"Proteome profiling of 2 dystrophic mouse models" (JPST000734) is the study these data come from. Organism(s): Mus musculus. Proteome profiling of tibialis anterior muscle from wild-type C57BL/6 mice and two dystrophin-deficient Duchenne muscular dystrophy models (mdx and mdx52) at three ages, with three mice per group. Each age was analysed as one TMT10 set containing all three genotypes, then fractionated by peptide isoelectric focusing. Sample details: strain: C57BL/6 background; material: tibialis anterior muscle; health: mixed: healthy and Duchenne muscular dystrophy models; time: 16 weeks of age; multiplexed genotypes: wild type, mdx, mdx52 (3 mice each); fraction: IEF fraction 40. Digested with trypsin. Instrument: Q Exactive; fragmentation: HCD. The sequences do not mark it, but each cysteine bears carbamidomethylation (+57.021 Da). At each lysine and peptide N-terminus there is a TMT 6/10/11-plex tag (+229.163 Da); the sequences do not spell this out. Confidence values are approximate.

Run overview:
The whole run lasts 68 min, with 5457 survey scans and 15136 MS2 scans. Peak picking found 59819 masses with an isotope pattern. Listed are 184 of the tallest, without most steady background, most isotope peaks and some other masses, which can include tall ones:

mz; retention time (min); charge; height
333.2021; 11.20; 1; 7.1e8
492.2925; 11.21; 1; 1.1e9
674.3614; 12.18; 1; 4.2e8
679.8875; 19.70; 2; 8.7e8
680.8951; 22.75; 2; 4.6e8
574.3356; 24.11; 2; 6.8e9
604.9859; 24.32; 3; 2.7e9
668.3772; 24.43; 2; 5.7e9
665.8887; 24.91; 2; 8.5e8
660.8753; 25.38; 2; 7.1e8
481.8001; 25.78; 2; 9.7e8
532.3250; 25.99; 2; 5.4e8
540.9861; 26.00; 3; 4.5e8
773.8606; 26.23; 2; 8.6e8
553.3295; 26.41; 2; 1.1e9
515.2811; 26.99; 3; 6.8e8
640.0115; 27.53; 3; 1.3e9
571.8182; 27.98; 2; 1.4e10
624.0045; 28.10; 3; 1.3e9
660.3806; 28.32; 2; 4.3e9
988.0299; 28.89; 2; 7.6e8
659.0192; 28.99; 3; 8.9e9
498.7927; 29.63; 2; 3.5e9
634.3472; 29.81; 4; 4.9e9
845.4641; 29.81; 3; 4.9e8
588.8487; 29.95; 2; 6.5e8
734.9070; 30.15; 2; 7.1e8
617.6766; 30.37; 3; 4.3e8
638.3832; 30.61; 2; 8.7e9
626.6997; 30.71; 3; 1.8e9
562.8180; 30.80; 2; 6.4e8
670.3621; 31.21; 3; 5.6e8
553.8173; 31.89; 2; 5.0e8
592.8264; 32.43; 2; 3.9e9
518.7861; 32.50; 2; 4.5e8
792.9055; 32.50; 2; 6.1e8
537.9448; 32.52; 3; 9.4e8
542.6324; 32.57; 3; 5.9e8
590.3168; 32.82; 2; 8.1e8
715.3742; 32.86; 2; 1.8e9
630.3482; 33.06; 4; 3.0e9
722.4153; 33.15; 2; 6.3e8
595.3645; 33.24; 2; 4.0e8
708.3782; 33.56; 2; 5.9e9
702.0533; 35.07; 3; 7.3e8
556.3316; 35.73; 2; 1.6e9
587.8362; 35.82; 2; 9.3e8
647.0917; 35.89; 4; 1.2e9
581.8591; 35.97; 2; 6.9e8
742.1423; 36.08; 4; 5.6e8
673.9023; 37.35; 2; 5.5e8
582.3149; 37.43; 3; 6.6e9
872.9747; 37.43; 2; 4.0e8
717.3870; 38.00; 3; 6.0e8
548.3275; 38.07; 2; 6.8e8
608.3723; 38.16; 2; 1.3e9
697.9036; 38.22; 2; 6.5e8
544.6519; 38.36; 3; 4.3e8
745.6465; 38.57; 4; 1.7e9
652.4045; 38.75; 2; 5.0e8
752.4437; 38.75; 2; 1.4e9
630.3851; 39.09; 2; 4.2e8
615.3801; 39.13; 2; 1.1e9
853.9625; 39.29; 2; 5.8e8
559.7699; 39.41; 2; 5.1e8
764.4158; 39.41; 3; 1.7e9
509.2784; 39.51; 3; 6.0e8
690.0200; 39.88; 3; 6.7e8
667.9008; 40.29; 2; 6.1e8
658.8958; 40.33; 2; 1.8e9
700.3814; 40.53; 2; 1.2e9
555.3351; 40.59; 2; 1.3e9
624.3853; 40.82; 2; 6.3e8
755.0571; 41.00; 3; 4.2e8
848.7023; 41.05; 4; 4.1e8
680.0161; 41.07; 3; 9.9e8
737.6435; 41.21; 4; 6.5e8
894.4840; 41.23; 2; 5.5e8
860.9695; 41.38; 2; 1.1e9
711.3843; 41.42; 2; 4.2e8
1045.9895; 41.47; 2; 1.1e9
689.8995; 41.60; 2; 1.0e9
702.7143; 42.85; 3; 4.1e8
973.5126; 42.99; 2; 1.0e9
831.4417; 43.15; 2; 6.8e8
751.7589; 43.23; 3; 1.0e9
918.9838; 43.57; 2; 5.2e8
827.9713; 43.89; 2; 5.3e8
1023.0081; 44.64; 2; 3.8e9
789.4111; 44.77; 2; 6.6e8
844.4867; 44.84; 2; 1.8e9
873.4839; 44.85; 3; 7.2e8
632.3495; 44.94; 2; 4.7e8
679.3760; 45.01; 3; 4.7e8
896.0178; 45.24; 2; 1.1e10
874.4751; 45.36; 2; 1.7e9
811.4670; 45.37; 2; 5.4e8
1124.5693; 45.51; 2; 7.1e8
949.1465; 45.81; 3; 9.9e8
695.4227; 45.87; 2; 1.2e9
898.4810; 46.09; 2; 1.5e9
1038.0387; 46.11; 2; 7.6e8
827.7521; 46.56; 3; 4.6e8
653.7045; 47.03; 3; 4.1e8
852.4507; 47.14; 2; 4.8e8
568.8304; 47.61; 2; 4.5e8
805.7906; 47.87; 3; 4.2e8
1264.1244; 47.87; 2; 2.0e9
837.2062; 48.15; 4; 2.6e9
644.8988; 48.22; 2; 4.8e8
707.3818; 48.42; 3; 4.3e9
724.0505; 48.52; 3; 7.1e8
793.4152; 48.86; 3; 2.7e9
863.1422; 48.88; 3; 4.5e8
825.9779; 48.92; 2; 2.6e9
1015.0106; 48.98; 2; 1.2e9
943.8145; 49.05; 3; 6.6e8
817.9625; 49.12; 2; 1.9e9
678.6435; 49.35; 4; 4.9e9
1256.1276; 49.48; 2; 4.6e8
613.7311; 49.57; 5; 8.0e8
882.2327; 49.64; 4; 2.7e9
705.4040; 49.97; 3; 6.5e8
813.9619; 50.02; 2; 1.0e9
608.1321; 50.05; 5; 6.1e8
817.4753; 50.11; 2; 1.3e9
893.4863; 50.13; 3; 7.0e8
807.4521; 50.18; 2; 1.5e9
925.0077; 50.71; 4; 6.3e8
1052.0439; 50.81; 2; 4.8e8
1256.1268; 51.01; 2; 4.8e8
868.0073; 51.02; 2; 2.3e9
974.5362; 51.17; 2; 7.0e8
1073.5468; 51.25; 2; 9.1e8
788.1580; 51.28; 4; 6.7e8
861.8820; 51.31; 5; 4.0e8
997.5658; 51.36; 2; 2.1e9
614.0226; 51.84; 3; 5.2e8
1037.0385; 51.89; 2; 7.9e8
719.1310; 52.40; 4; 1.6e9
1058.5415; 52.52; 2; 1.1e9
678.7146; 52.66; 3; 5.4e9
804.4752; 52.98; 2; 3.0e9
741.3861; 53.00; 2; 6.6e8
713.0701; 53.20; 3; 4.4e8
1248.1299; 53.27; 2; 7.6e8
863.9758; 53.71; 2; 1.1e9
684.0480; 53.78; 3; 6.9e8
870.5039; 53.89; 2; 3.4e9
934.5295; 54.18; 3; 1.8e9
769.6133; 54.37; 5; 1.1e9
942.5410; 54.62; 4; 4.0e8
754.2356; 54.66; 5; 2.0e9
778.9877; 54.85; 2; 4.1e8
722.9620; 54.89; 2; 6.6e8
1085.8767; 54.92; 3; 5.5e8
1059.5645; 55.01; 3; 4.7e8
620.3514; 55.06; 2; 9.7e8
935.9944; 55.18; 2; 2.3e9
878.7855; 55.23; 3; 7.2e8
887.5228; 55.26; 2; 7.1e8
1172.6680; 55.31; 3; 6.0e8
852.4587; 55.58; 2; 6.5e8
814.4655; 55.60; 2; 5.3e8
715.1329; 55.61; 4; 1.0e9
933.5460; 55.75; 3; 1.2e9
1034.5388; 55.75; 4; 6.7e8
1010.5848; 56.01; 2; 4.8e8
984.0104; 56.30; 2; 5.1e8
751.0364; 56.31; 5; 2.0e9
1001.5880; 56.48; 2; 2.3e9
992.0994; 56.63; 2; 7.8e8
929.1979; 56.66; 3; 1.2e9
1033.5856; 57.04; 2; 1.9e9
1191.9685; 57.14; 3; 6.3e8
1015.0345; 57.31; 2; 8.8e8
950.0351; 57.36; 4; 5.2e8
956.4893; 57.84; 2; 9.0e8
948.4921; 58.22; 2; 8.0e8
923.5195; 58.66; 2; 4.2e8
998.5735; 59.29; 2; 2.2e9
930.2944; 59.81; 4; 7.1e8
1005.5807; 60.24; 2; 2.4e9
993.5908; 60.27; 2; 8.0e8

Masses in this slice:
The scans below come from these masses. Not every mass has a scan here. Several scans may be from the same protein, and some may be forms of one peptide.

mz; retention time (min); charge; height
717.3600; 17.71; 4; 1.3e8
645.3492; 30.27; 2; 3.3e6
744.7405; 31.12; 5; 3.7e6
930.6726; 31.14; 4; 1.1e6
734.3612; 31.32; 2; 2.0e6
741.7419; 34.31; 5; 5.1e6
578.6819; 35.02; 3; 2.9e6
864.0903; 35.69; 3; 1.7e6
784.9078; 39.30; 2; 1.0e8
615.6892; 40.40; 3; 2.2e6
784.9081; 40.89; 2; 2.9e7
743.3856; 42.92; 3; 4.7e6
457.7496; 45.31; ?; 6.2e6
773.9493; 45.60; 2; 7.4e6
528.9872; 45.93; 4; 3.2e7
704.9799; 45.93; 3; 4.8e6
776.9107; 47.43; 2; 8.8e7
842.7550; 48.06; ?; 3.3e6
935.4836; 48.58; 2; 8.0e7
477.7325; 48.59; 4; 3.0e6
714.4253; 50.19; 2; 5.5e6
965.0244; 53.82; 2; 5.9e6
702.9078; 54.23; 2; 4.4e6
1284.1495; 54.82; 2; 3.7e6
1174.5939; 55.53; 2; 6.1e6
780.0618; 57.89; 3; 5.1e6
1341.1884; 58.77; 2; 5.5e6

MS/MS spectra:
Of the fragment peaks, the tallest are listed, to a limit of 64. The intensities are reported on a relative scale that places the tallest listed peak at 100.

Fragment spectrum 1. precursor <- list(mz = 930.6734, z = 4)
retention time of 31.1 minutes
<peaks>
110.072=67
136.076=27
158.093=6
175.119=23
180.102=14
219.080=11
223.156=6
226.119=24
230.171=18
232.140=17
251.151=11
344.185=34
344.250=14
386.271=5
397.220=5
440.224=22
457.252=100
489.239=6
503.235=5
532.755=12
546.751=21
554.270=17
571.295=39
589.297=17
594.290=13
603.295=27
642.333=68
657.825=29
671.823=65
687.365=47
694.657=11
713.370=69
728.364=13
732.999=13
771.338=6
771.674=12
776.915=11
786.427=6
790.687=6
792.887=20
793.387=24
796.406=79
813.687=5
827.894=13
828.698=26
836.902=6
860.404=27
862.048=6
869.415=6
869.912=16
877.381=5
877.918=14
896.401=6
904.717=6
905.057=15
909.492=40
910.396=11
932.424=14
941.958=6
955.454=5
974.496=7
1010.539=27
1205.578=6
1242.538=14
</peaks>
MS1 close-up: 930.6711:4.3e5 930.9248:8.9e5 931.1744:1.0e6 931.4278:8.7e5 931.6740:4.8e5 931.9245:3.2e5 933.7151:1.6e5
Fragment ions: 175.119: y(1), 232.140: y(2), 457.252: y(4), 571.295: y(5), 642.333: y(6), 713.370: y(7), 860.404: y(8), 877.381: y(16)^2+, 386.271: b(1), 687.365: b(4), 344.185: b(4)^2+, 503.235: b(7)^2+, 546.751: b(8)^2+, 1205.578: b(9), 603.295: b(9)^2+, 671.823: b(10)^2+, 728.364: b(11)^2+, 792.887: b(12)^2+, 955.454: b(15)^2+, 694.657: b(17)^3+, 732.999: b(18)^3+, 771.338: b(19)^3+, 158.093: y(1)-NH3, 440.224: y(4)-NH3, 554.270: y(5)-NH3, 796.406: y(8)-CH4SO, 909.492: y(9)-CH4SO, 1010.539: y(10)-CH4SO, 594.290: b(9)-H2O^2+, 827.894: b(13)-NH3^2+, 877.918: b(14)-H2O^2+, 219.080: internal M(ox)A, 223.156: internal LH-CO, 226.119: internal PQ, 251.151: internal LH, 110.072: Imm-H, 136.076: Imm-Y, 230.171: whole tag, 771.674: b(19)^3+ iso1, 793.387: b(12)^2+ iso1
Assignment: REGDGTCSLHIESTHGDDDGNYTIM(ox)AANPQGR
Assignment confidence: almost certain
Protein: Myopalladin (Mypn, Q5DTJ9)

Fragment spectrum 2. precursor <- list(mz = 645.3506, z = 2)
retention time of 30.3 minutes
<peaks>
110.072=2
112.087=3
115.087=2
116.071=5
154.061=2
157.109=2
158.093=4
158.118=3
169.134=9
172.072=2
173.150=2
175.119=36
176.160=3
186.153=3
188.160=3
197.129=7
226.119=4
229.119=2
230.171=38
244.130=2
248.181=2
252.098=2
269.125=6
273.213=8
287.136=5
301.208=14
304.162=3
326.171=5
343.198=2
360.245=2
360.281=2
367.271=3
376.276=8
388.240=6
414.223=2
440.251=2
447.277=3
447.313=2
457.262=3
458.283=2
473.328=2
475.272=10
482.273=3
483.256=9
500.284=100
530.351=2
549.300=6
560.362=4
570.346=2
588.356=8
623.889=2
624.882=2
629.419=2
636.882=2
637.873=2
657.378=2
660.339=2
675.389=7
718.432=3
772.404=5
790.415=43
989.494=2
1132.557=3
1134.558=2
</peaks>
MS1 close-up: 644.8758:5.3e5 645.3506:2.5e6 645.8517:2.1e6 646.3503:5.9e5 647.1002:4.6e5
Fragment ions: 175.119: y(1), 304.162: y(2), 500.284: y(4), 989.494: y(9), 301.208: b(1), 388.240: b(2), 475.272: b(3), 588.356: b(4), 675.389: b(5), 790.415: b(6), 157.109: y(1)-H2O, 158.093: y(1)-NH3, 287.136: y(2)-NH3, 482.273: y(4)-H2O, 483.256: y(4)-NH3, 457.262: b(3)-H2O, 570.346: b(4)-H2O, 657.378: b(5)-H2O, 772.404: b(6)-H2O, 273.213: a(1), 360.245: a(2), 447.277: a(3), 560.362: a(4), 169.134: internal PV-CO, 197.129: internal PV, 229.119: internal VE, 326.171: internal PVE, 112.087: Imm-R-NH3, 230.171: whole tag
Assignment: ASSLSDPVER
Assignment confidence: almost certain
Protein: Oxysterol-binding protein-related protein 1 (Osbpl1a, Q91XL9)

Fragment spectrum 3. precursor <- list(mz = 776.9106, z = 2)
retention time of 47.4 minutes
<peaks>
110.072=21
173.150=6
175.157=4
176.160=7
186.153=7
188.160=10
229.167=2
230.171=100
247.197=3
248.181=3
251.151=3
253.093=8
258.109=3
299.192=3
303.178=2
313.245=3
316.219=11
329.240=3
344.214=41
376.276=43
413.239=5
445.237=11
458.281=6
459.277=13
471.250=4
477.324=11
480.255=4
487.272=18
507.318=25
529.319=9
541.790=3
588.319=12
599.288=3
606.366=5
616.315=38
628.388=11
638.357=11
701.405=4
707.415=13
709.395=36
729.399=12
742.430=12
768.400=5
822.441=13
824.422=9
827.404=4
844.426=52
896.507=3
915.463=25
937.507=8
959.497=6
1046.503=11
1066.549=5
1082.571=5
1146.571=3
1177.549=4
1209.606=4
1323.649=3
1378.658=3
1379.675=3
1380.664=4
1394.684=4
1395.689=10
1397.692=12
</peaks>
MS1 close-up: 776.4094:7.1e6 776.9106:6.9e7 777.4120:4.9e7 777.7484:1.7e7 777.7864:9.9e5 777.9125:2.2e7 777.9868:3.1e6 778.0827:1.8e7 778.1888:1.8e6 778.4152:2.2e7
Fragment ions: 376.276: y(1), 507.318: y(2), 638.357: y(3), 709.395: y(4), 824.422: y(5), 937.507: y(6), 1066.549: y(7), 1209.606: y(8), 344.214: b(1), 487.272: b(2), 616.315: b(3), 729.399: b(4), 844.426: b(5), 915.463: b(6), 1046.503: b(7), 1177.549: b(8), 599.288: b(3)-NH3, 827.404: b(5)-NH3, 316.219: a(1), 459.277: a(2), 588.319: a(3), 701.405: a(4), 768.400: prec-NH3^2+, 230.171: whole tag
Assignment: NE(me)ELDAMMK
Assignment confidence: highly likely
Protein: Myosin regulatory light chain 11 (Myl11, P97457)

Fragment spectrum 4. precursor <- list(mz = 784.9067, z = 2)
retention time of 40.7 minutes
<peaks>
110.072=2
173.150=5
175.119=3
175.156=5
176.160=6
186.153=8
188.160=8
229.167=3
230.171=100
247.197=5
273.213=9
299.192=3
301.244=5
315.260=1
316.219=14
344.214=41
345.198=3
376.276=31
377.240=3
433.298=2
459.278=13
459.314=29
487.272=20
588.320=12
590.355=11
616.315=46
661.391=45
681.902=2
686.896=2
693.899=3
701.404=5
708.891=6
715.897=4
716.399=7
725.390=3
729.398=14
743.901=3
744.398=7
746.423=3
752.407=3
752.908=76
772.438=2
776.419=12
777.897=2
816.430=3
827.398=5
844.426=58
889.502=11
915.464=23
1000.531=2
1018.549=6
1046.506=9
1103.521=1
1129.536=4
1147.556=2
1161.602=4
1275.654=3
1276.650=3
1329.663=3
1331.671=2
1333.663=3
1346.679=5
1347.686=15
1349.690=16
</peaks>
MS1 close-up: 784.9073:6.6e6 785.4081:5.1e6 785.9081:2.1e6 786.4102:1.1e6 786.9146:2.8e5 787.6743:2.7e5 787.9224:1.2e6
Against scan 3, the neutral mass is about 15.99 Da heavier. The peaks in common include scan 3's b(1), b(2), b(3), b(4), b(5), b(6), b(7) and y(1). Shifted by that mass: that scan's y(4) to 725.390.
Fragment ions: 376.276: y(1), 725.390: y(4), 344.214: b(1), 487.272: b(2), 616.315: b(3), 729.398: b(4), 844.426: b(5), 915.464: b(6), 1046.506: b(7), 459.314: y(2)-CH4SO, 590.355: y(3)-CH4SO, 661.391: y(4)-CH4SO, 776.419: y(5)-CH4SO, 889.502: y(6)-CH4SO, 1018.549: y(7)-CH4SO, 1161.602: y(8)-CH4SO, 827.398: b(5)-NH3, 1129.536: b(8)-CH4SO, 316.219: a(1), 459.278: a(2), 588.320: a(3), 701.404: a(4), 816.430: a(5), 752.908: prec-CH4SO^2+, 230.171: whole tag
Assignment: NE(me)ELDAMM(ox)K
Assignment confidence: highly likely
Protein: Myosin regulatory light chain 11 (Myl11, P97457)

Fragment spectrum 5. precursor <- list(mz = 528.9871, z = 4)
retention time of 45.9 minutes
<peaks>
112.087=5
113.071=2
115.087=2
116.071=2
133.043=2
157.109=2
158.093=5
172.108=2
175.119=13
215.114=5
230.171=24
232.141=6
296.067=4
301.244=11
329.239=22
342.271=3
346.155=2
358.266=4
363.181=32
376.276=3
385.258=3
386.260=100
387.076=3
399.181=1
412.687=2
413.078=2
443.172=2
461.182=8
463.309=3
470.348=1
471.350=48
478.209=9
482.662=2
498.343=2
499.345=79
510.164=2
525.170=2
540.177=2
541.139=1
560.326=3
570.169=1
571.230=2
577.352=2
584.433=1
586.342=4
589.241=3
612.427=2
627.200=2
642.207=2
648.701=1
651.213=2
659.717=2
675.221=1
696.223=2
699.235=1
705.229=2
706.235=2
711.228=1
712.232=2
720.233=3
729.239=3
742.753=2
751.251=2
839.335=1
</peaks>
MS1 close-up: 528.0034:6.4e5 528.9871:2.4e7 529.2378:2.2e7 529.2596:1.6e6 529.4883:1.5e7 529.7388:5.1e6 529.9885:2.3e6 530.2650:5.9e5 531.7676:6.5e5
Fragment ions: 175.119: y(1), 232.141: y(2), 363.181: y(3), 478.209: y(4), 751.251: y(13)^2+, 329.239: b(1), 386.260: b(2), 499.345: b(3), 612.427: b(4), 157.109: y(1)-H2O, 158.093: y(1)-NH3, 215.114: y(2)-NH3, 346.155: y(3)-NH3, 461.182: y(4)-NH3, 482.662: y(8)-H2O^2+, 540.177: y(9)-NH3^2+, 301.244: a(1), 358.266: a(2), 471.350: a(3), 584.433: a(4), 112.087: Imm-R-NH3, 133.043: Imm-C(cam), 230.171: whole tag
Assignment: VGLIGSCTNSSYEDMGR, carrying a calcium ion in place of two protons (+37.947 Da) at an undetermined site
Assignment confidence: highly likely
Protein: Aconitate hydratase, mitochondrial (Aco2, Q99KI0)

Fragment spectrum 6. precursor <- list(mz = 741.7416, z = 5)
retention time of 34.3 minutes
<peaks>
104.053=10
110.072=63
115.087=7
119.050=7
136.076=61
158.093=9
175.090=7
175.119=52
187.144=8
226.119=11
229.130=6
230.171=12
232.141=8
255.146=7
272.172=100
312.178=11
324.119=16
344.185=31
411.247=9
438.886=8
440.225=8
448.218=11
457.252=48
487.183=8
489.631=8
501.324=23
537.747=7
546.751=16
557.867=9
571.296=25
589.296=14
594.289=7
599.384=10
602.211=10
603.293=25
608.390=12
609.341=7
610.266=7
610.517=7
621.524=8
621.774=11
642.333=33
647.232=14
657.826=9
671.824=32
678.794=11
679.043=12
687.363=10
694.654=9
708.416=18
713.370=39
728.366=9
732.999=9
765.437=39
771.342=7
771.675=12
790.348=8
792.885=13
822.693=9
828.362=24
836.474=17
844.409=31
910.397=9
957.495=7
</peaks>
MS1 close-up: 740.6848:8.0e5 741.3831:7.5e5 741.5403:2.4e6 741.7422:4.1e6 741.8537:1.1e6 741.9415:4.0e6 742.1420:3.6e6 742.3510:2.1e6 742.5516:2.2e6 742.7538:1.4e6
Fragment ions: 175.119: y(1), 232.141: y(2), 457.252: y(4), 229.130: y(4)^2+, 571.296: y(5), 642.333: y(6), 713.370: y(7), 844.409: y(8), 957.495: y(9), 687.363: b(4), 344.185: b(4)^2+, 546.751: b(8)^2+, 603.293: b(9)^2+, 671.824: b(10)^2+, 448.218: b(10)^3+, 728.366: b(11)^2+, 792.885: b(12)^2+, 694.654: b(17)^3+, 732.999: b(18)^3+, 771.342: b(19)^3+, 790.348: b(20)^3+, 828.362: b(21)^3+, 158.093: y(1)-NH3, 440.225: y(4)-NH3, 537.747: b(8)-H2O^2+, 594.289: b(9)-H2O^2+, 226.119: internal PQ, 104.053: Imm-M, 110.072: Imm-H, 136.076: Imm-Y, 230.171: whole tag, 771.675: b(19)^3+ iso1
Assignment: REGDGTCSLHIESTHGDDDGNYTIMAANPQGR selected as M+1
Assignment confidence: almost certain
Protein: Myopalladin (Mypn, Q5DTJ9)

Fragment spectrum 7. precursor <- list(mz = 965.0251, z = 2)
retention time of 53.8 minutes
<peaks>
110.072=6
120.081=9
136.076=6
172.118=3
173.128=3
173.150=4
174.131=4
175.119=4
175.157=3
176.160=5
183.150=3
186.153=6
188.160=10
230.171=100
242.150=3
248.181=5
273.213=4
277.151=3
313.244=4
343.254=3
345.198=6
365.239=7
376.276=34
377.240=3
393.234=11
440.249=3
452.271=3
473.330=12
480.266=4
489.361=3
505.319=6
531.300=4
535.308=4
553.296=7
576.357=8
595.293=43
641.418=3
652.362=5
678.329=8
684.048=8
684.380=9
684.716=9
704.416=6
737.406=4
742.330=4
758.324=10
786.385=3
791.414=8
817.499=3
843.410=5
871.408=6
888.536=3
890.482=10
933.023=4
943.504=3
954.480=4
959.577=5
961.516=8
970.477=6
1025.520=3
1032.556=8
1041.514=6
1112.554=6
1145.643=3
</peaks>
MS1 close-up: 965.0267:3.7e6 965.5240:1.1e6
Fragment ions: 376.276: y(1), 505.319: y(2), 576.357: y(3), 704.416: y(4), 817.499: y(5), 888.536: y(6), 959.577: y(7), 393.234: b(1), 480.266: b(2), 595.293: b(3), 758.324: b(4), 871.408: b(5), 970.477: b(6), 1041.514: b(7), 1112.554: b(8), 365.239: a(1), 452.271: a(2), 843.410: a(5), 242.150: internal VAA, 136.076: Imm-Y, 230.171: whole tag
Assignment: YSDM(diox)IVAAIQAEK
Assignment confidence: highly likely
Protein: Histone H1.0 (H1-0, P10922)

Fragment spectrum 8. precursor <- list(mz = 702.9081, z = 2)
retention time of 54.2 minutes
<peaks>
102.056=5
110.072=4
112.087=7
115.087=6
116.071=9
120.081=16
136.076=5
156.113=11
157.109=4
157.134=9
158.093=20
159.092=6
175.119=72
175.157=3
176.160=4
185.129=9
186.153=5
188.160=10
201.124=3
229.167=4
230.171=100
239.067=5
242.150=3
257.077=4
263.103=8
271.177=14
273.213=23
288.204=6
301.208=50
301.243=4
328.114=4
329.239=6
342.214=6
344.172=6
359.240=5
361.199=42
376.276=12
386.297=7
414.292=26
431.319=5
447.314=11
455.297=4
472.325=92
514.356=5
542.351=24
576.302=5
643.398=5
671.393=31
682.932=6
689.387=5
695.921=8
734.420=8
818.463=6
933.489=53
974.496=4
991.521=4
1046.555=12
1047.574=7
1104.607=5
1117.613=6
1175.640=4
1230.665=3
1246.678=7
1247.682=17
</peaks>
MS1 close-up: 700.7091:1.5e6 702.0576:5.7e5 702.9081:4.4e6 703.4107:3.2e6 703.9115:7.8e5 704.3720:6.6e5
Fragment ions: 175.119: y(1), 288.204: y(2), 359.240: y(3), 472.325: y(4), 734.420: y(6), 991.521: y(8), 1104.607: y(9), 301.208: b(1), 414.292: b(2), 542.351: b(3), 671.393: b(4), 818.463: b(5), 933.489: b(6), 1117.613: b(8), 157.109: y(1)-H2O, 158.093: y(1)-NH3, 271.177: y(2)-NH3, 342.214: y(3)-NH3, 455.297: y(4)-NH3, 974.496: y(8)-NH3, 273.213: a(1), 386.297: a(2), 514.356: a(3), 643.398: a(4), 157.134: internal LA-CO, 185.129: internal LA, 242.150: internal LQ, 263.103: internal FD, 102.056: Imm-E, 112.087: Imm-R-NH3, 120.081: Imm-F, 230.171: whole tag
Assignment: ALQEFDLALR
Assignment confidence: almost certain
Protein: Probable ATP-dependent RNA helicase DDX27 (Ddx27, Q921N6)

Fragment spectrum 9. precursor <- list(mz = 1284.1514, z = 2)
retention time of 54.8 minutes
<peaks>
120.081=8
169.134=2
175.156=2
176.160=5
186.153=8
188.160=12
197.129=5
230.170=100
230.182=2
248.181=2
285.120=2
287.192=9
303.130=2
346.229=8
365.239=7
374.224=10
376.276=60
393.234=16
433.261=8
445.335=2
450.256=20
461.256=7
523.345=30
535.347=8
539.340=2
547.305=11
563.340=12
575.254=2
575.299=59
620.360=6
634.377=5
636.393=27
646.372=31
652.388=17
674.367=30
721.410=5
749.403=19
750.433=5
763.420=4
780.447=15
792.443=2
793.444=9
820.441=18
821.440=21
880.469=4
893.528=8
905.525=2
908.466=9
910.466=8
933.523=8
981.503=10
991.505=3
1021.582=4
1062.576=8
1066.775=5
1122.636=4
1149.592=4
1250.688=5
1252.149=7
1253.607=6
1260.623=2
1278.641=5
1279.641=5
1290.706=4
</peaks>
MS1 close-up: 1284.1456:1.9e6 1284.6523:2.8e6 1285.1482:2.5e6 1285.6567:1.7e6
Fragment ions: 376.276: y(1), 523.345: y(2), 652.388: y(3), 780.447: y(4), 893.528: y(5), 1021.582: y(6), 1122.636: y(7), 1250.688: y(8), 287.192: b(1), 374.224: b(2), 461.256: b(3), 575.299: b(4), 674.367: b(5), 821.440: b(6), 908.466: b(7), 634.377: y(3)-H2O, 763.420: y(4)-NH3, 991.505: b(8)-CH4SO, 1253.607: b(10)-CH4SO, 346.229: a(2), 433.261: a(3), 547.305: a(4), 646.372: a(5), 793.444: a(6), 880.469: a(7), 1252.149: prec-CH4SO^2+, 120.081: Imm-F, 230.170: whole tag
Assignment: GSSNVFSM(ox)FDQTQIQEFK
Assignment confidence: almost certain
Protein: Myosin regulatory light chain 11 (Myl11, P97457)

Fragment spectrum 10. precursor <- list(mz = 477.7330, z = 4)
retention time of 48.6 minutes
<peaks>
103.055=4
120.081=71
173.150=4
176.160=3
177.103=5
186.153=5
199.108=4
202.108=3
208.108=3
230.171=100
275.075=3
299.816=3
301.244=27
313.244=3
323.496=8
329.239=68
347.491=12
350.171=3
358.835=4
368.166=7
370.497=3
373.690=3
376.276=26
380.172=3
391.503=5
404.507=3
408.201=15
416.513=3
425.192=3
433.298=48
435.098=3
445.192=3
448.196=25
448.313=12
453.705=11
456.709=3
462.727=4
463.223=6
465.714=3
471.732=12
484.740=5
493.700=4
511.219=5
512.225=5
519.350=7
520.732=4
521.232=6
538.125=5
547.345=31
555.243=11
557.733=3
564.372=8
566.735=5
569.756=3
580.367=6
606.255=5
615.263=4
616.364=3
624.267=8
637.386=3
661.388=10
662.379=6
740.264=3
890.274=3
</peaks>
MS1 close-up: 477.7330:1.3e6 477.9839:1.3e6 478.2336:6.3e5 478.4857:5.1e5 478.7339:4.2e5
Fragment ions: none
Assignment: unknown

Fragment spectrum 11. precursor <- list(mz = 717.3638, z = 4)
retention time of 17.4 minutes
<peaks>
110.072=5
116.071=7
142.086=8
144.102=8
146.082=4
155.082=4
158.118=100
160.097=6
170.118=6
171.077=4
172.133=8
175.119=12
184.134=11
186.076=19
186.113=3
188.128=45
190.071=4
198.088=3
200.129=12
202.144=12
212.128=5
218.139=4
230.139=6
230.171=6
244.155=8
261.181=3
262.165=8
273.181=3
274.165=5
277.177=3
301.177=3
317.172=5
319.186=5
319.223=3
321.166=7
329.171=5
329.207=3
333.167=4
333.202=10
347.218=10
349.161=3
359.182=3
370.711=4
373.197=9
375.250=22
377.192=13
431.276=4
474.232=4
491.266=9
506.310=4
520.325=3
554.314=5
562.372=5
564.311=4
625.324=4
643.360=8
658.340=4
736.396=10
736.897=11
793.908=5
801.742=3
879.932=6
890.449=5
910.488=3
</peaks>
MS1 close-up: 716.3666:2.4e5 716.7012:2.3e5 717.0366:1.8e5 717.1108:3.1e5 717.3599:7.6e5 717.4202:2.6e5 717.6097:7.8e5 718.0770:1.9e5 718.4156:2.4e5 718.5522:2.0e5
Fragment ions: none
Assignment: no reliable match

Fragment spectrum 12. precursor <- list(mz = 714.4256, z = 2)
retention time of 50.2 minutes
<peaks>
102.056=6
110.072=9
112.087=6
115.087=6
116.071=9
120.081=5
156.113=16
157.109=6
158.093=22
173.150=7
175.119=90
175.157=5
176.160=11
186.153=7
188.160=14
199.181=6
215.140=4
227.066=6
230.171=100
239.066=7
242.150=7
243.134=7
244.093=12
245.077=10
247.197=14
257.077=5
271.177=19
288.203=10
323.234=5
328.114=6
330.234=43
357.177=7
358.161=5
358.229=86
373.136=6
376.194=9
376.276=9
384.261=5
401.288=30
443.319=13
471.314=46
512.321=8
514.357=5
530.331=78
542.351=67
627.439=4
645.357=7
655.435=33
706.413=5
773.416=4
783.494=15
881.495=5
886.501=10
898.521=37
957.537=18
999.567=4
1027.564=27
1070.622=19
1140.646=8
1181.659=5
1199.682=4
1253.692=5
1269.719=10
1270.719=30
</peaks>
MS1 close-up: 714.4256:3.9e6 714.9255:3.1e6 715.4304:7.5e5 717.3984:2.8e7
Fragment ions: 175.119: y(1), 288.203: y(2), 401.288: y(3), 530.331: y(4), 645.357: y(5), 773.416: y(6), 886.501: y(7), 957.537: y(8), 1070.622: y(9), 358.229: b(1), 471.314: b(2), 542.351: b(3), 655.435: b(4), 783.494: b(5), 898.521: b(6), 1027.564: b(7), 1140.646: b(8), 157.109: y(1)-H2O, 158.093: y(1)-NH3, 271.177: y(2)-NH3, 384.261: y(3)-NH3, 512.321: y(4)-H2O, 881.495: b(6)-NH3, 330.234: a(1), 443.319: a(2), 514.357: a(3), 627.439: a(4), 999.567: a(7), 215.140: internal EL-CO, 227.066: internal DE-H2O, 242.150: internal LQ, 243.134: internal EL, 244.093: internal QD, 245.077: internal DE, 357.177: internal LQD, 358.161: internal DEL, 373.136: internal QDE, 102.056: Imm-E, 112.087: Imm-R-NH3, 230.171: whole tag
Assignment: QLALQDELLR
Assignment confidence: almost certain
Protein: Thyroid hormone receptor interactor 11 (Trip11, B2RY51)

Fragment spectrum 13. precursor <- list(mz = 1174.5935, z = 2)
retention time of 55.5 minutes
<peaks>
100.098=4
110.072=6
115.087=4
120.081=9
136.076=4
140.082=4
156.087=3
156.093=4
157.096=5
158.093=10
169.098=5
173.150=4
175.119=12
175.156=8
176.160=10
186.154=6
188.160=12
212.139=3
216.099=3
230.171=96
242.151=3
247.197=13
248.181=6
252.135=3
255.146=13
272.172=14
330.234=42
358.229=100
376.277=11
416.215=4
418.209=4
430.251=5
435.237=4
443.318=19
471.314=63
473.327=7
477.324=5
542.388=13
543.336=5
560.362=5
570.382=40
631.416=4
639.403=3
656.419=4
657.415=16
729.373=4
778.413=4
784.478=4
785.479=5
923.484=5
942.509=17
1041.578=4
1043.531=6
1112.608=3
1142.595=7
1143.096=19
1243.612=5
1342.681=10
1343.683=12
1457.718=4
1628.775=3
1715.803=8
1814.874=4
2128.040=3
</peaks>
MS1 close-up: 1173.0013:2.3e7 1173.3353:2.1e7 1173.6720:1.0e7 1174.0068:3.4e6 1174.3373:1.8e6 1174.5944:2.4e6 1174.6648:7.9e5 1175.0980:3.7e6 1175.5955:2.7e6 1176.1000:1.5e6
Fragment ions: 175.119: y(1), 272.172: y(2), 435.237: y(3), 729.373: y(5), 1043.531: y(8), 1243.612: y(10), 1342.681: y(11), 1457.718: y(12), 358.229: b(1), 471.314: b(2), 570.382: b(3), 657.415: b(4), 158.093: y(1)-NH3, 255.146: y(2)-NH3, 418.209: y(3)-NH3, 639.403: b(4)-H2O, 942.509: b(7)-CH4SO, 1041.578: b(8)-CH4SO, 330.234: a(1), 443.318: a(2), 542.388: a(3), 1142.595: prec-CH4SO^2+, 216.099: internal TN, 120.081: Imm-F, 136.076: Imm-Y, 230.171: whole tag, 1143.096: prec-CH4SO^2+ iso1, 1343.683: y(11) iso1
Assignment: QLVSSM(ox)DVAETNVFFYPR
Assignment confidence: almost certain
Protein: SEC24 homolog C, COPII coat complex component (Sec24c, G3X972)

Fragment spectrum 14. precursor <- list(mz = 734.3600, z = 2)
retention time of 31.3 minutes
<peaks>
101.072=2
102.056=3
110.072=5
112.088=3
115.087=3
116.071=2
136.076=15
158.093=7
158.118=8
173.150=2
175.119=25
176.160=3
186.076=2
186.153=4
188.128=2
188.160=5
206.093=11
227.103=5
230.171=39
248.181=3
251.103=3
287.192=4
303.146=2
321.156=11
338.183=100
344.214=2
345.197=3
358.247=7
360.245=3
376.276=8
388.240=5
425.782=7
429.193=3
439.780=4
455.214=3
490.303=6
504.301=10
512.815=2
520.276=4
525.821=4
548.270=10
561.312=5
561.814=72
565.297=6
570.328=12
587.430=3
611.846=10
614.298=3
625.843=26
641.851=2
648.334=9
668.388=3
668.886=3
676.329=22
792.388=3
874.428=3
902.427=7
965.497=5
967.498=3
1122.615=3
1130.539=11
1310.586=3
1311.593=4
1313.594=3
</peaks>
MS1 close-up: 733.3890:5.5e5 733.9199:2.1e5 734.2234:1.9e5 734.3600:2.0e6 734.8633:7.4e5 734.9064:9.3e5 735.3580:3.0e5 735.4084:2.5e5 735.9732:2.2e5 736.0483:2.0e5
Fragment ions: 175.119: y(1), 338.183: y(2), 792.388: y(6), 287.192: b(1), 388.240: b(2), 548.270: b(3), 676.329: b(4), 902.427: b(6), 1130.539: b(8), 158.093: y(1)-NH3, 321.156: y(2)-NH3, 360.245: a(2), 520.276: a(3), 648.334: a(4), 874.428: a(6), 455.214: internal PELD, 101.072: Imm-Q, 102.056: Imm-E, 112.088: Imm-R-NH3, 136.076: Imm-Y, 230.171: whole tag
Assignment: GTCQPELDYR
Assignment confidence: almost certain
Protein: Transforming, acidic coiled-coil containing protein 2 (Tacc2, A0A140LJ29)

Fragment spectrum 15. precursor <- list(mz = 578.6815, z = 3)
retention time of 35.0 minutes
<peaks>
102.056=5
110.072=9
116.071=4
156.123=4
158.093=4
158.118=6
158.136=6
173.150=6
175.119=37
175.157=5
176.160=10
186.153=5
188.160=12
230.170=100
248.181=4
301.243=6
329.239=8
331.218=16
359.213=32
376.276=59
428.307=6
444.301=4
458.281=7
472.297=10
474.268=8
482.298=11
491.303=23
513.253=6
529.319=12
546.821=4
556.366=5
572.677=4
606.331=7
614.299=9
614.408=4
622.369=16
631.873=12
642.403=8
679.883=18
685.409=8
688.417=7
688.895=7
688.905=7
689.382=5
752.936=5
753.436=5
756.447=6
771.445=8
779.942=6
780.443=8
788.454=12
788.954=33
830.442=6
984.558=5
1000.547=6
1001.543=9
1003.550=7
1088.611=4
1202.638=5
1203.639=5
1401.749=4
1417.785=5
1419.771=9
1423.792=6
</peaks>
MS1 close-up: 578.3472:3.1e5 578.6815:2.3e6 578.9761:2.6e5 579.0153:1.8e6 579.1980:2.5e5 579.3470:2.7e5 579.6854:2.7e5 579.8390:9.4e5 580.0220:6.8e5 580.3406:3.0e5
Fragment ions: 376.276: y(1), 491.303: y(2), 606.331: y(3), 482.298: y(4)^2+, 546.821: y(5)^2+, 631.873: y(7)^2+, 688.417: y(8)^2+, 359.213: b(1), 472.297: b(2), 529.319: b(3), 642.403: b(4), 771.445: b(5), 622.369: b(7)^2+, 679.883: b(8)^2+, 753.436: b(5)-H2O, 331.218: a(1), 444.301: a(2), 614.408: a(4), 572.677: prec-H2O^3+, 102.056: Imm-E, 230.170: whole tag
Assignment: ELGLEKDDK
Assignment confidence: almost certain
Protein: Lon protease homolog, mitochondrial (Lonp1, Q8CGK3)

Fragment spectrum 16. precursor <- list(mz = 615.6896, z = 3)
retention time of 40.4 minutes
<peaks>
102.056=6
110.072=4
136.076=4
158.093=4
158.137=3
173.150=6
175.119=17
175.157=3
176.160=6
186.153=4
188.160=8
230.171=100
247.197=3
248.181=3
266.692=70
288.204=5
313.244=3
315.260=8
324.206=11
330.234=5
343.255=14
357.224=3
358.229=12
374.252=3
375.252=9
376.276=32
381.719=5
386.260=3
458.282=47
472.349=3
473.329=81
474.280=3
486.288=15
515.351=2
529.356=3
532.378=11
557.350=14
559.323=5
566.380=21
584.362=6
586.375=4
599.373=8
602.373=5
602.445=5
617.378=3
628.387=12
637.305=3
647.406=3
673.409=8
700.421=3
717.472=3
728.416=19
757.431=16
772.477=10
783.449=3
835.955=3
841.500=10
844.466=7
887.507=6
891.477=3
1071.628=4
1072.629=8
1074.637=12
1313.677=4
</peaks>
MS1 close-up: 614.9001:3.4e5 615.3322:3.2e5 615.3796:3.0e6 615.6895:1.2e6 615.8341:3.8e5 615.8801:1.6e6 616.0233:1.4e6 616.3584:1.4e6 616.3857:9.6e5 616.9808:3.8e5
Fragment ions: 175.119: y(1), 532.378: y(2), 266.692: y(2)^2+, 647.406: y(3), 324.206: y(3)^2+, 381.719: y(4)^2+, 891.477: y(5), 559.323: y(7)^2+, 358.229: b(1), 486.288: b(2), 599.373: b(3), 728.416: b(4), 841.500: b(5), 1313.677: b(9), 158.093: y(1)-NH3, 515.351: y(2)-NH3, 330.234: a(1), 700.421: a(4), 102.056: Imm-E, 230.171: whole tag
Assignment: QQLELLEDDKR
Assignment confidence: almost certain
Protein: Shootin-1 (Shtn1, Q8K2Q9)

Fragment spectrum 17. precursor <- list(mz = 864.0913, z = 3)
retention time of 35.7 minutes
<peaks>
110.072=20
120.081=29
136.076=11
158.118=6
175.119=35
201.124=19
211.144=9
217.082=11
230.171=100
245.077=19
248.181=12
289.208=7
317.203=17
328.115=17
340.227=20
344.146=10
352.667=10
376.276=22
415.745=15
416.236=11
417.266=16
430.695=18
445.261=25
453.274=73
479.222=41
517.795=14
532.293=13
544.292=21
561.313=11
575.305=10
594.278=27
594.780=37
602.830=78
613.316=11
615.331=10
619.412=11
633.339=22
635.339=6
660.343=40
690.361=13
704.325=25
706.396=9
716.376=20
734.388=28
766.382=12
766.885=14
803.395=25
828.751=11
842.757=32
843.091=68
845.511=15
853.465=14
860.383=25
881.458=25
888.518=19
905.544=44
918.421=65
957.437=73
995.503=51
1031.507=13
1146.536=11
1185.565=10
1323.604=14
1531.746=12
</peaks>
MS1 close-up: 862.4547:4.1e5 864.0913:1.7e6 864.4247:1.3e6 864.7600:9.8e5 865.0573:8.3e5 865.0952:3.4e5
Fragment ions: 175.119: y(1), 340.227: y(3)^2+, 905.544: y(5), 453.274: y(5)^2+, 517.795: y(6)^2+, 561.313: y(7)^2+, 317.203: b(1), 445.261: b(2), 532.293: b(3), 633.339: b(4), 734.388: b(5), 881.458: b(6), 995.503: b(7), 888.518: y(5)-NH3, 615.331: b(4)-H2O, 716.376: b(5)-H2O, 289.208: a(1), 417.266: a(2), 706.396: a(5), 853.465: a(6), 842.757: prec-CH4SO^3+, 328.115: internal PDD, 120.081: Imm-F, 230.171: whole tag, 843.091: prec-CH4SO^3+ iso1
Assignment: SQSTTFNPDDM(ox)SEPEFKR
Assignment confidence: almost certain
Protein: Liprin-beta-1 (Ppfibp1, Q8C8U0)

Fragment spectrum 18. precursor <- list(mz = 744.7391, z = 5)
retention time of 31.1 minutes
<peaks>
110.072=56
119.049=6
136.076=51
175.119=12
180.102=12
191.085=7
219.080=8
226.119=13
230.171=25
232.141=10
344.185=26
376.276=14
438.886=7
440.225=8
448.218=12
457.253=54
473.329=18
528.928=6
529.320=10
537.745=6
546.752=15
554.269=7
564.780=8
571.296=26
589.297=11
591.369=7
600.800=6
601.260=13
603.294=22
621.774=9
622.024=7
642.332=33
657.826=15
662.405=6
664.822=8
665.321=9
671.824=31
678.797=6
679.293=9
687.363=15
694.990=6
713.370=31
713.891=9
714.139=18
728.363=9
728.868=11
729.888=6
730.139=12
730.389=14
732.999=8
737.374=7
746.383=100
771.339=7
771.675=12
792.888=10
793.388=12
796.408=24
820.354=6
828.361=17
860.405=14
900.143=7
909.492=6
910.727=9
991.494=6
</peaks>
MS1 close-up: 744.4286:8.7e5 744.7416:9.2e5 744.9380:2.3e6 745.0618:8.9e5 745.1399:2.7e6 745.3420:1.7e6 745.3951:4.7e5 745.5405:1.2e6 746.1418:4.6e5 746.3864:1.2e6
Same neutral mass as scan 1, at another charge and at about the same time. Shared peaks include scan 1's b(19)^3+, y(1), y(2), y(4), y(5), y(6), y(7) and y(8).
Fragment ions: 175.119: y(1), 232.141: y(2), 457.253: y(4), 571.296: y(5), 642.332: y(6), 713.370: y(7), 860.405: y(8), 687.363: b(4), 344.185: b(4)^2+, 546.752: b(8)^2+, 603.294: b(9)^2+, 671.824: b(10)^2+, 448.218: b(10)^3+, 728.363: b(11)^2+, 792.888: b(12)^2+, 528.928: b(12)^3+, 732.999: b(18)^3+, 771.339: b(19)^3+, 828.361: b(21)^3+, 440.225: y(4)-NH3, 554.269: y(5)-NH3, 796.408: y(8)-CH4SO, 909.492: y(9)-CH4SO, 537.745: b(8)-H2O^2+, 191.085: internal M(ox)A-CO, 219.080: internal M(ox)A, 226.119: internal PQ, 110.072: Imm-H, 136.076: Imm-Y, 230.171: whole tag, 728.868: b(11)^2+ iso1, 771.675: b(19)^3+ iso1, 793.388: b(12)^2+ iso1
Assignment: REGDGTCSLHIESTHGDDDGNYTIM(ox)AANPQGR
Assignment confidence: almost certain
Protein: Myopalladin (Mypn, Q5DTJ9)

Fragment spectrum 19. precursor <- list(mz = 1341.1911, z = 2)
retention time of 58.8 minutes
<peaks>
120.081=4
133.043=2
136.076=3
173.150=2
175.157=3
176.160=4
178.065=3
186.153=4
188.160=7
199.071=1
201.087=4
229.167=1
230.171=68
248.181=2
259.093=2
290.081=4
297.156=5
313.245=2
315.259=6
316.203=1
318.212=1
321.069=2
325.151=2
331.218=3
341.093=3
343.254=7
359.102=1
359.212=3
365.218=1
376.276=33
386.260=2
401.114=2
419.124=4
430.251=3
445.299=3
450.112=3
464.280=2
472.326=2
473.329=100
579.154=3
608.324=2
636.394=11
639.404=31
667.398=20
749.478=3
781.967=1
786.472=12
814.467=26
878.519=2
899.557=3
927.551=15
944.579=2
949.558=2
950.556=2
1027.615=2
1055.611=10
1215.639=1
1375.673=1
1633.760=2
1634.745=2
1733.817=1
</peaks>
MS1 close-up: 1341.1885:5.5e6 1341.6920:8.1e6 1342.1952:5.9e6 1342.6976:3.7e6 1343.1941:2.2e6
Fragment ions: 376.276: y(1), 473.329: y(2), 636.394: y(3), 749.478: y(4), 878.519: y(5), 949.558: y(6), 343.254: b(1), 667.398: b(5), 814.467: b(6), 927.551: b(7), 1055.611: b(8), 1215.639: b(9), 1375.673: b(10), 1633.760: b(12), 315.259: a(1), 639.404: a(5), 786.472: a(6), 899.557: a(7), 1027.615: a(8), 201.087: internal AE, 259.093: internal EE, 290.081: internal CE, 321.069: internal CC, 325.151: internal GD(-h2o)GL, 401.114: internal CEE-H2O, 419.124: internal CEE, 450.112: internal CCE, 579.154: internal CCEE, 120.081: Imm-F, 133.043: Imm-C(cam), 136.076: Imm-Y, 230.171: whole tag, 950.556: y(6) iso1
Assignment: LGD(-h2o)GLFLQCCEEVAELYPK
Assignment confidence: highly likely
Protein: Isocitrate dehydrogenase [NAD] subunit, mitochondrial (Idh3b, Q91VA7)

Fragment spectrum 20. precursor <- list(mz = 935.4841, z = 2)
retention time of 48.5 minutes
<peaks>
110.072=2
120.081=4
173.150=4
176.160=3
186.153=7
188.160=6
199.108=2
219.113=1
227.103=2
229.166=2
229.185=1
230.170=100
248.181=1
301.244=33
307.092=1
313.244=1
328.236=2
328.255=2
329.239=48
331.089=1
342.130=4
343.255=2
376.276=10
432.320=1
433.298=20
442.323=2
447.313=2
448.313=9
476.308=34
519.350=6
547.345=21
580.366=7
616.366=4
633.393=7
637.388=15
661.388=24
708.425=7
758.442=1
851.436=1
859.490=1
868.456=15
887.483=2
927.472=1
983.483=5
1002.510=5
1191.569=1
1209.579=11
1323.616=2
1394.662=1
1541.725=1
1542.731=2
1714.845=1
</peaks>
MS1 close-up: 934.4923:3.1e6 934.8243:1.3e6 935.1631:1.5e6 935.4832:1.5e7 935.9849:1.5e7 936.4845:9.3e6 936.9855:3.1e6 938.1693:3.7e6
Fragment ions: 376.276: y(1), 433.298: y(2), 580.366: y(3), 637.388: y(4), 708.425: y(5), 868.456: y(6), 983.483: y(7), 1209.579: y(9), 1323.616: y(10), 1394.662: y(11), 1541.725: y(12), 329.239: b(1), 476.308: b(2), 547.345: b(3), 661.388: b(4), 758.442: b(5), 887.483: b(6), 1002.510: b(7), 851.436: y(6)-NH3, 1191.569: y(9)-H2O, 301.244: a(1), 448.313: a(2), 519.350: a(3), 633.393: a(4), 859.490: a(6), 199.108: internal PE-CO, 219.113: internal FA, 227.103: internal PE, 342.130: internal PED, 120.081: Imm-F, 230.170: whole tag, 1542.731: y(12) iso1
Assignment: VFANPEDCAGFGK
Assignment confidence: almost certain
Protein: Microsomal glutathione S-transferase 1 (Mgst1, Q91VS7)

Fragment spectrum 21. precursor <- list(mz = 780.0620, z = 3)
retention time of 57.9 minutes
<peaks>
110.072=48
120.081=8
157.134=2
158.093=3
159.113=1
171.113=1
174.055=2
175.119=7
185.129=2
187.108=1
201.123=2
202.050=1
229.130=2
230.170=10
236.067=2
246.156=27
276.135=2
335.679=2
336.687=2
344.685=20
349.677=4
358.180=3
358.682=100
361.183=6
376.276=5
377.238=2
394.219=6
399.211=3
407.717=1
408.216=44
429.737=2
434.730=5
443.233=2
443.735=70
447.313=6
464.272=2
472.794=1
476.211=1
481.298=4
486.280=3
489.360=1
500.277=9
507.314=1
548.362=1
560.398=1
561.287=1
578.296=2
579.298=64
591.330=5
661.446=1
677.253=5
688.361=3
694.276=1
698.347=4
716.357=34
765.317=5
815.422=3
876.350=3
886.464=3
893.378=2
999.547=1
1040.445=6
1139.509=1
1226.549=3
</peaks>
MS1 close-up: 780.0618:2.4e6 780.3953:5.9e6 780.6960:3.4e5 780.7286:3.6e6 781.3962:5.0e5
Fragment ions: 175.119: y(1), 246.156: y(2), 361.183: y(3), 476.211: y(4), 694.276: y(5), 765.317: y(6), 893.378: y(7), 1040.445: y(8), 1139.509: y(9), 1226.549: y(10), 377.238: b(1), 464.272: b(2), 579.298: b(3), 716.357: b(4), 358.682: b(4)^2+, 815.422: b(5), 408.216: b(5)^2+, 886.464: b(6), 443.735: b(6)^2+, 999.547: b(7), 500.277: b(7)^2+, 158.093: y(1)-NH3, 229.130: y(2)-NH3, 677.253: y(5)-NH3, 876.350: y(7)-NH3, 561.287: b(3)-H2O, 698.347: b(4)-H2O, 349.677: b(4)-H2O^2+, 399.211: b(5)-H2O^2+, 434.730: b(6)-H2O^2+, 591.330: b(9)-H2O^2+, 688.361: a(4), 157.134: internal AL-CO, 159.113: internal SV-CO, 171.113: internal VA, 185.129: internal AL, 187.108: internal SV, 201.123: internal LS, 276.135: internal FQ, 110.072: Imm-H, 120.081: Imm-F, 230.170: whole tag
Assignment: FSDHVALLSVFQAW(diox)DDAR
Assignment confidence: highly likely
Protein: ATP-dependent RNA helicase A (Dhx9, O70133)

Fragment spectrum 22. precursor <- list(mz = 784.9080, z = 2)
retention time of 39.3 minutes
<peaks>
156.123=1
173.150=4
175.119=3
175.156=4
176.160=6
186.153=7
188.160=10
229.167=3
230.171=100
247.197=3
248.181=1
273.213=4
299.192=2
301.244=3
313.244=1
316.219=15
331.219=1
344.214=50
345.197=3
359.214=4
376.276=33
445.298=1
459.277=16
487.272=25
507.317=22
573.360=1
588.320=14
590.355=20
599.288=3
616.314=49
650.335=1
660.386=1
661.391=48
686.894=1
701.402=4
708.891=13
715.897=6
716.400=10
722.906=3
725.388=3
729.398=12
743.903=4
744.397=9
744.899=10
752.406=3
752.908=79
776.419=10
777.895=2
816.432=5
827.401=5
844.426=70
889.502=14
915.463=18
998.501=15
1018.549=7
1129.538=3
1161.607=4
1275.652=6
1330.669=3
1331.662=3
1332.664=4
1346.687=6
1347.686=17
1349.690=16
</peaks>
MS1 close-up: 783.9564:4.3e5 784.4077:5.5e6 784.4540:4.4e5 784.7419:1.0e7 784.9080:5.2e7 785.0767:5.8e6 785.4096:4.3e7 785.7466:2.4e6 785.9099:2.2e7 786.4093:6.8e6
The same precursor as scan 4. A modification may sit on another residue here, which would move the fragments between the two sites. Recurring here: scan 4's b(1), b(2), b(3), b(4), b(5), b(6), y(1) and y(4).
Fragment ions: 376.276: y(1), 507.317: y(2), 725.388: y(4), 344.214: b(1), 487.272: b(2), 616.314: b(3), 729.398: b(4), 844.426: b(5), 915.463: b(6), 590.355: y(3)-CH4SO, 661.391: y(4)-CH4SO, 776.419: y(5)-CH4SO, 889.502: y(6)-CH4SO, 1018.549: y(7)-CH4SO, 1161.607: y(8)-CH4SO, 599.288: b(3)-NH3, 827.401: b(5)-NH3, 998.501: b(7)-CH4SO, 1129.538: b(8)-CH4SO, 316.219: a(1), 459.277: a(2), 588.320: a(3), 701.402: a(4), 816.432: a(5), 752.908: prec-CH4SO^2+, 230.171: whole tag
Assignment: NE(me)ELDAM(ox)MK
Assignment confidence: highly likely
Protein: Myosin regulatory light chain 11 (Myl11, P97457)

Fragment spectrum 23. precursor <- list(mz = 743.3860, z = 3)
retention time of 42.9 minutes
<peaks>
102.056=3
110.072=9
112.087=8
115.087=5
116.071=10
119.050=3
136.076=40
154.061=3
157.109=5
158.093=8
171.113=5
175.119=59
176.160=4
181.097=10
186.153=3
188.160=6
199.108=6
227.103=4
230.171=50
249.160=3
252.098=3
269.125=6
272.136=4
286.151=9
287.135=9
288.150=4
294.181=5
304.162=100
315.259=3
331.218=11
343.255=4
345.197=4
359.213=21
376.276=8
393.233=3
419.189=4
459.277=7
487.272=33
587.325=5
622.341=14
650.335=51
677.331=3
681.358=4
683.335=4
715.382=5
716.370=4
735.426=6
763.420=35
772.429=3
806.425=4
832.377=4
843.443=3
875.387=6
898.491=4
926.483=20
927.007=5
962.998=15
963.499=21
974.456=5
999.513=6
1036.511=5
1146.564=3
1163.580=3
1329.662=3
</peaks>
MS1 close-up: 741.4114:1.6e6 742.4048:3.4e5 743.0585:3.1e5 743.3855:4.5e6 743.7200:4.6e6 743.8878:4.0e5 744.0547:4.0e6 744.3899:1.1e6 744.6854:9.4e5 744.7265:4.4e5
Fragment ions: 175.119: y(1), 304.162: y(2), 419.189: y(3), 288.150: y(4)^2+, 359.213: b(1), 487.272: b(2), 650.335: b(3), 763.420: b(4), 926.483: b(5), 962.998: b(14)^2+, 157.109: y(1)-H2O, 158.093: y(1)-NH3, 286.151: y(2)-H2O, 287.135: y(2)-NH3, 875.387: y(7)-NH3, 974.456: y(8)-NH3, 331.218: a(1), 459.277: a(2), 622.341: a(3), 735.426: a(4), 898.491: a(5), 171.113: internal PT-CO, 181.097: internal PT-H2O, 199.108: internal PT, 272.136: internal RD, 102.056: Imm-E, 112.087: Imm-R-NH3, 136.076: Imm-Y, 230.171: whole tag, 963.499: b(14)^2+ iso1
Assignment: EQYIYPTIVSTERDER
Assignment confidence: almost certain
Protein: Pseudouridylate synthase 1 homolog (Pus1, Q9WU56)

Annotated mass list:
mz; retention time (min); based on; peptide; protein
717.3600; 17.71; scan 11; not assigned; -
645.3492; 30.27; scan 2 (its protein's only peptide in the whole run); ASSLSDPVER; Osbpl1a (rests on one peptide)
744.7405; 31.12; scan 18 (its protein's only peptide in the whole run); REGDGTCSLHIESTHGDDDGNYTIM(ox)AANPQGR; Mypn (rests on one peptide)
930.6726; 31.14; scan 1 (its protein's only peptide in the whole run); REGDGTCSLHIESTHGDDDGNYTIM(ox)AANPQGR; Mypn (rests on one peptide)
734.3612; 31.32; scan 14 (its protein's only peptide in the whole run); GTCQPELDYR; Tacc2 (rests on one peptide)
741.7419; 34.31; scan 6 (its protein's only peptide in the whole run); REGDGTCSLHIESTHGDDDGNYTIMAANPQGR selected as M+1; Mypn (rests on one peptide)
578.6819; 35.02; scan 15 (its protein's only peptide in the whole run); ELGLEKDDK; Lonp1 (rests on one peptide)
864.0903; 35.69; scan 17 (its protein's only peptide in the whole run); SQSTTFNPDDM(ox)SEPEFKR; Ppfibp1 (rests on one peptide)
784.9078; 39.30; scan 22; NE(me)ELDAM(ox)MK; Myl11
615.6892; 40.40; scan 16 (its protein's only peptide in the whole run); QQLELLEDDKR; Shtn1 (rests on one peptide)
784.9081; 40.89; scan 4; NE(me)ELDAMM(ox)K; Myl11
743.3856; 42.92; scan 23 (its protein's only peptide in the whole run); EQYIYPTIVSTERDER; Pus1 (rests on one peptide)
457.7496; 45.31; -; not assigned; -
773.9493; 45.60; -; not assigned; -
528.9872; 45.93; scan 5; VGLIGSCTNSSYEDMGR, carrying a calcium ion in place of two protons (+37.947 Da) at an undetermined site; Aco2
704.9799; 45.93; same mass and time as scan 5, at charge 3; VGLIGSCTNSSYEDMGR with a calcium ion in place of two protons (+37.947 Da) (unlocalised); Aco2
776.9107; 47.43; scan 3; NE(me)ELDAMMK; Myl11
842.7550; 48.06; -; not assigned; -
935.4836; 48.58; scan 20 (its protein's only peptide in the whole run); VFANPEDCAGFGK; Mgst1 (rests on one peptide)
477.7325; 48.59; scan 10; not assigned; -
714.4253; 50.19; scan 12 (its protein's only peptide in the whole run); QLALQDELLR; Trip11 (rests on one peptide)
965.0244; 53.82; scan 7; YSDM(diox)IVAAIQAEK; H1-0
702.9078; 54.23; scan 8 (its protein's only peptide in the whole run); ALQEFDLALR; Ddx27 (rests on one peptide)
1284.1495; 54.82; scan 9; GSSNVFSM(ox)FDQTQIQEFK; Myl11
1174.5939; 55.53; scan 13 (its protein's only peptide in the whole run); QLVSSM(ox)DVAETNVFFYPR; Sec24c (rests on one peptide)
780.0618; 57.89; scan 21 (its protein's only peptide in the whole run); FSDHVALLSVFQAW(diox)DDAR; Dhx9 (rests on one peptide)
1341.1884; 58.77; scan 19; LGD(-h2o)GLFLQCCEEVAELYPK; Idh3b

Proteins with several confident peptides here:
- Scans 3, 4, 9 and 22: 2 peptides of Myosin regulatory light chain 11 (Myl11, P97457). These scans cover residues 14-31 and 64-72 of its 169 residues.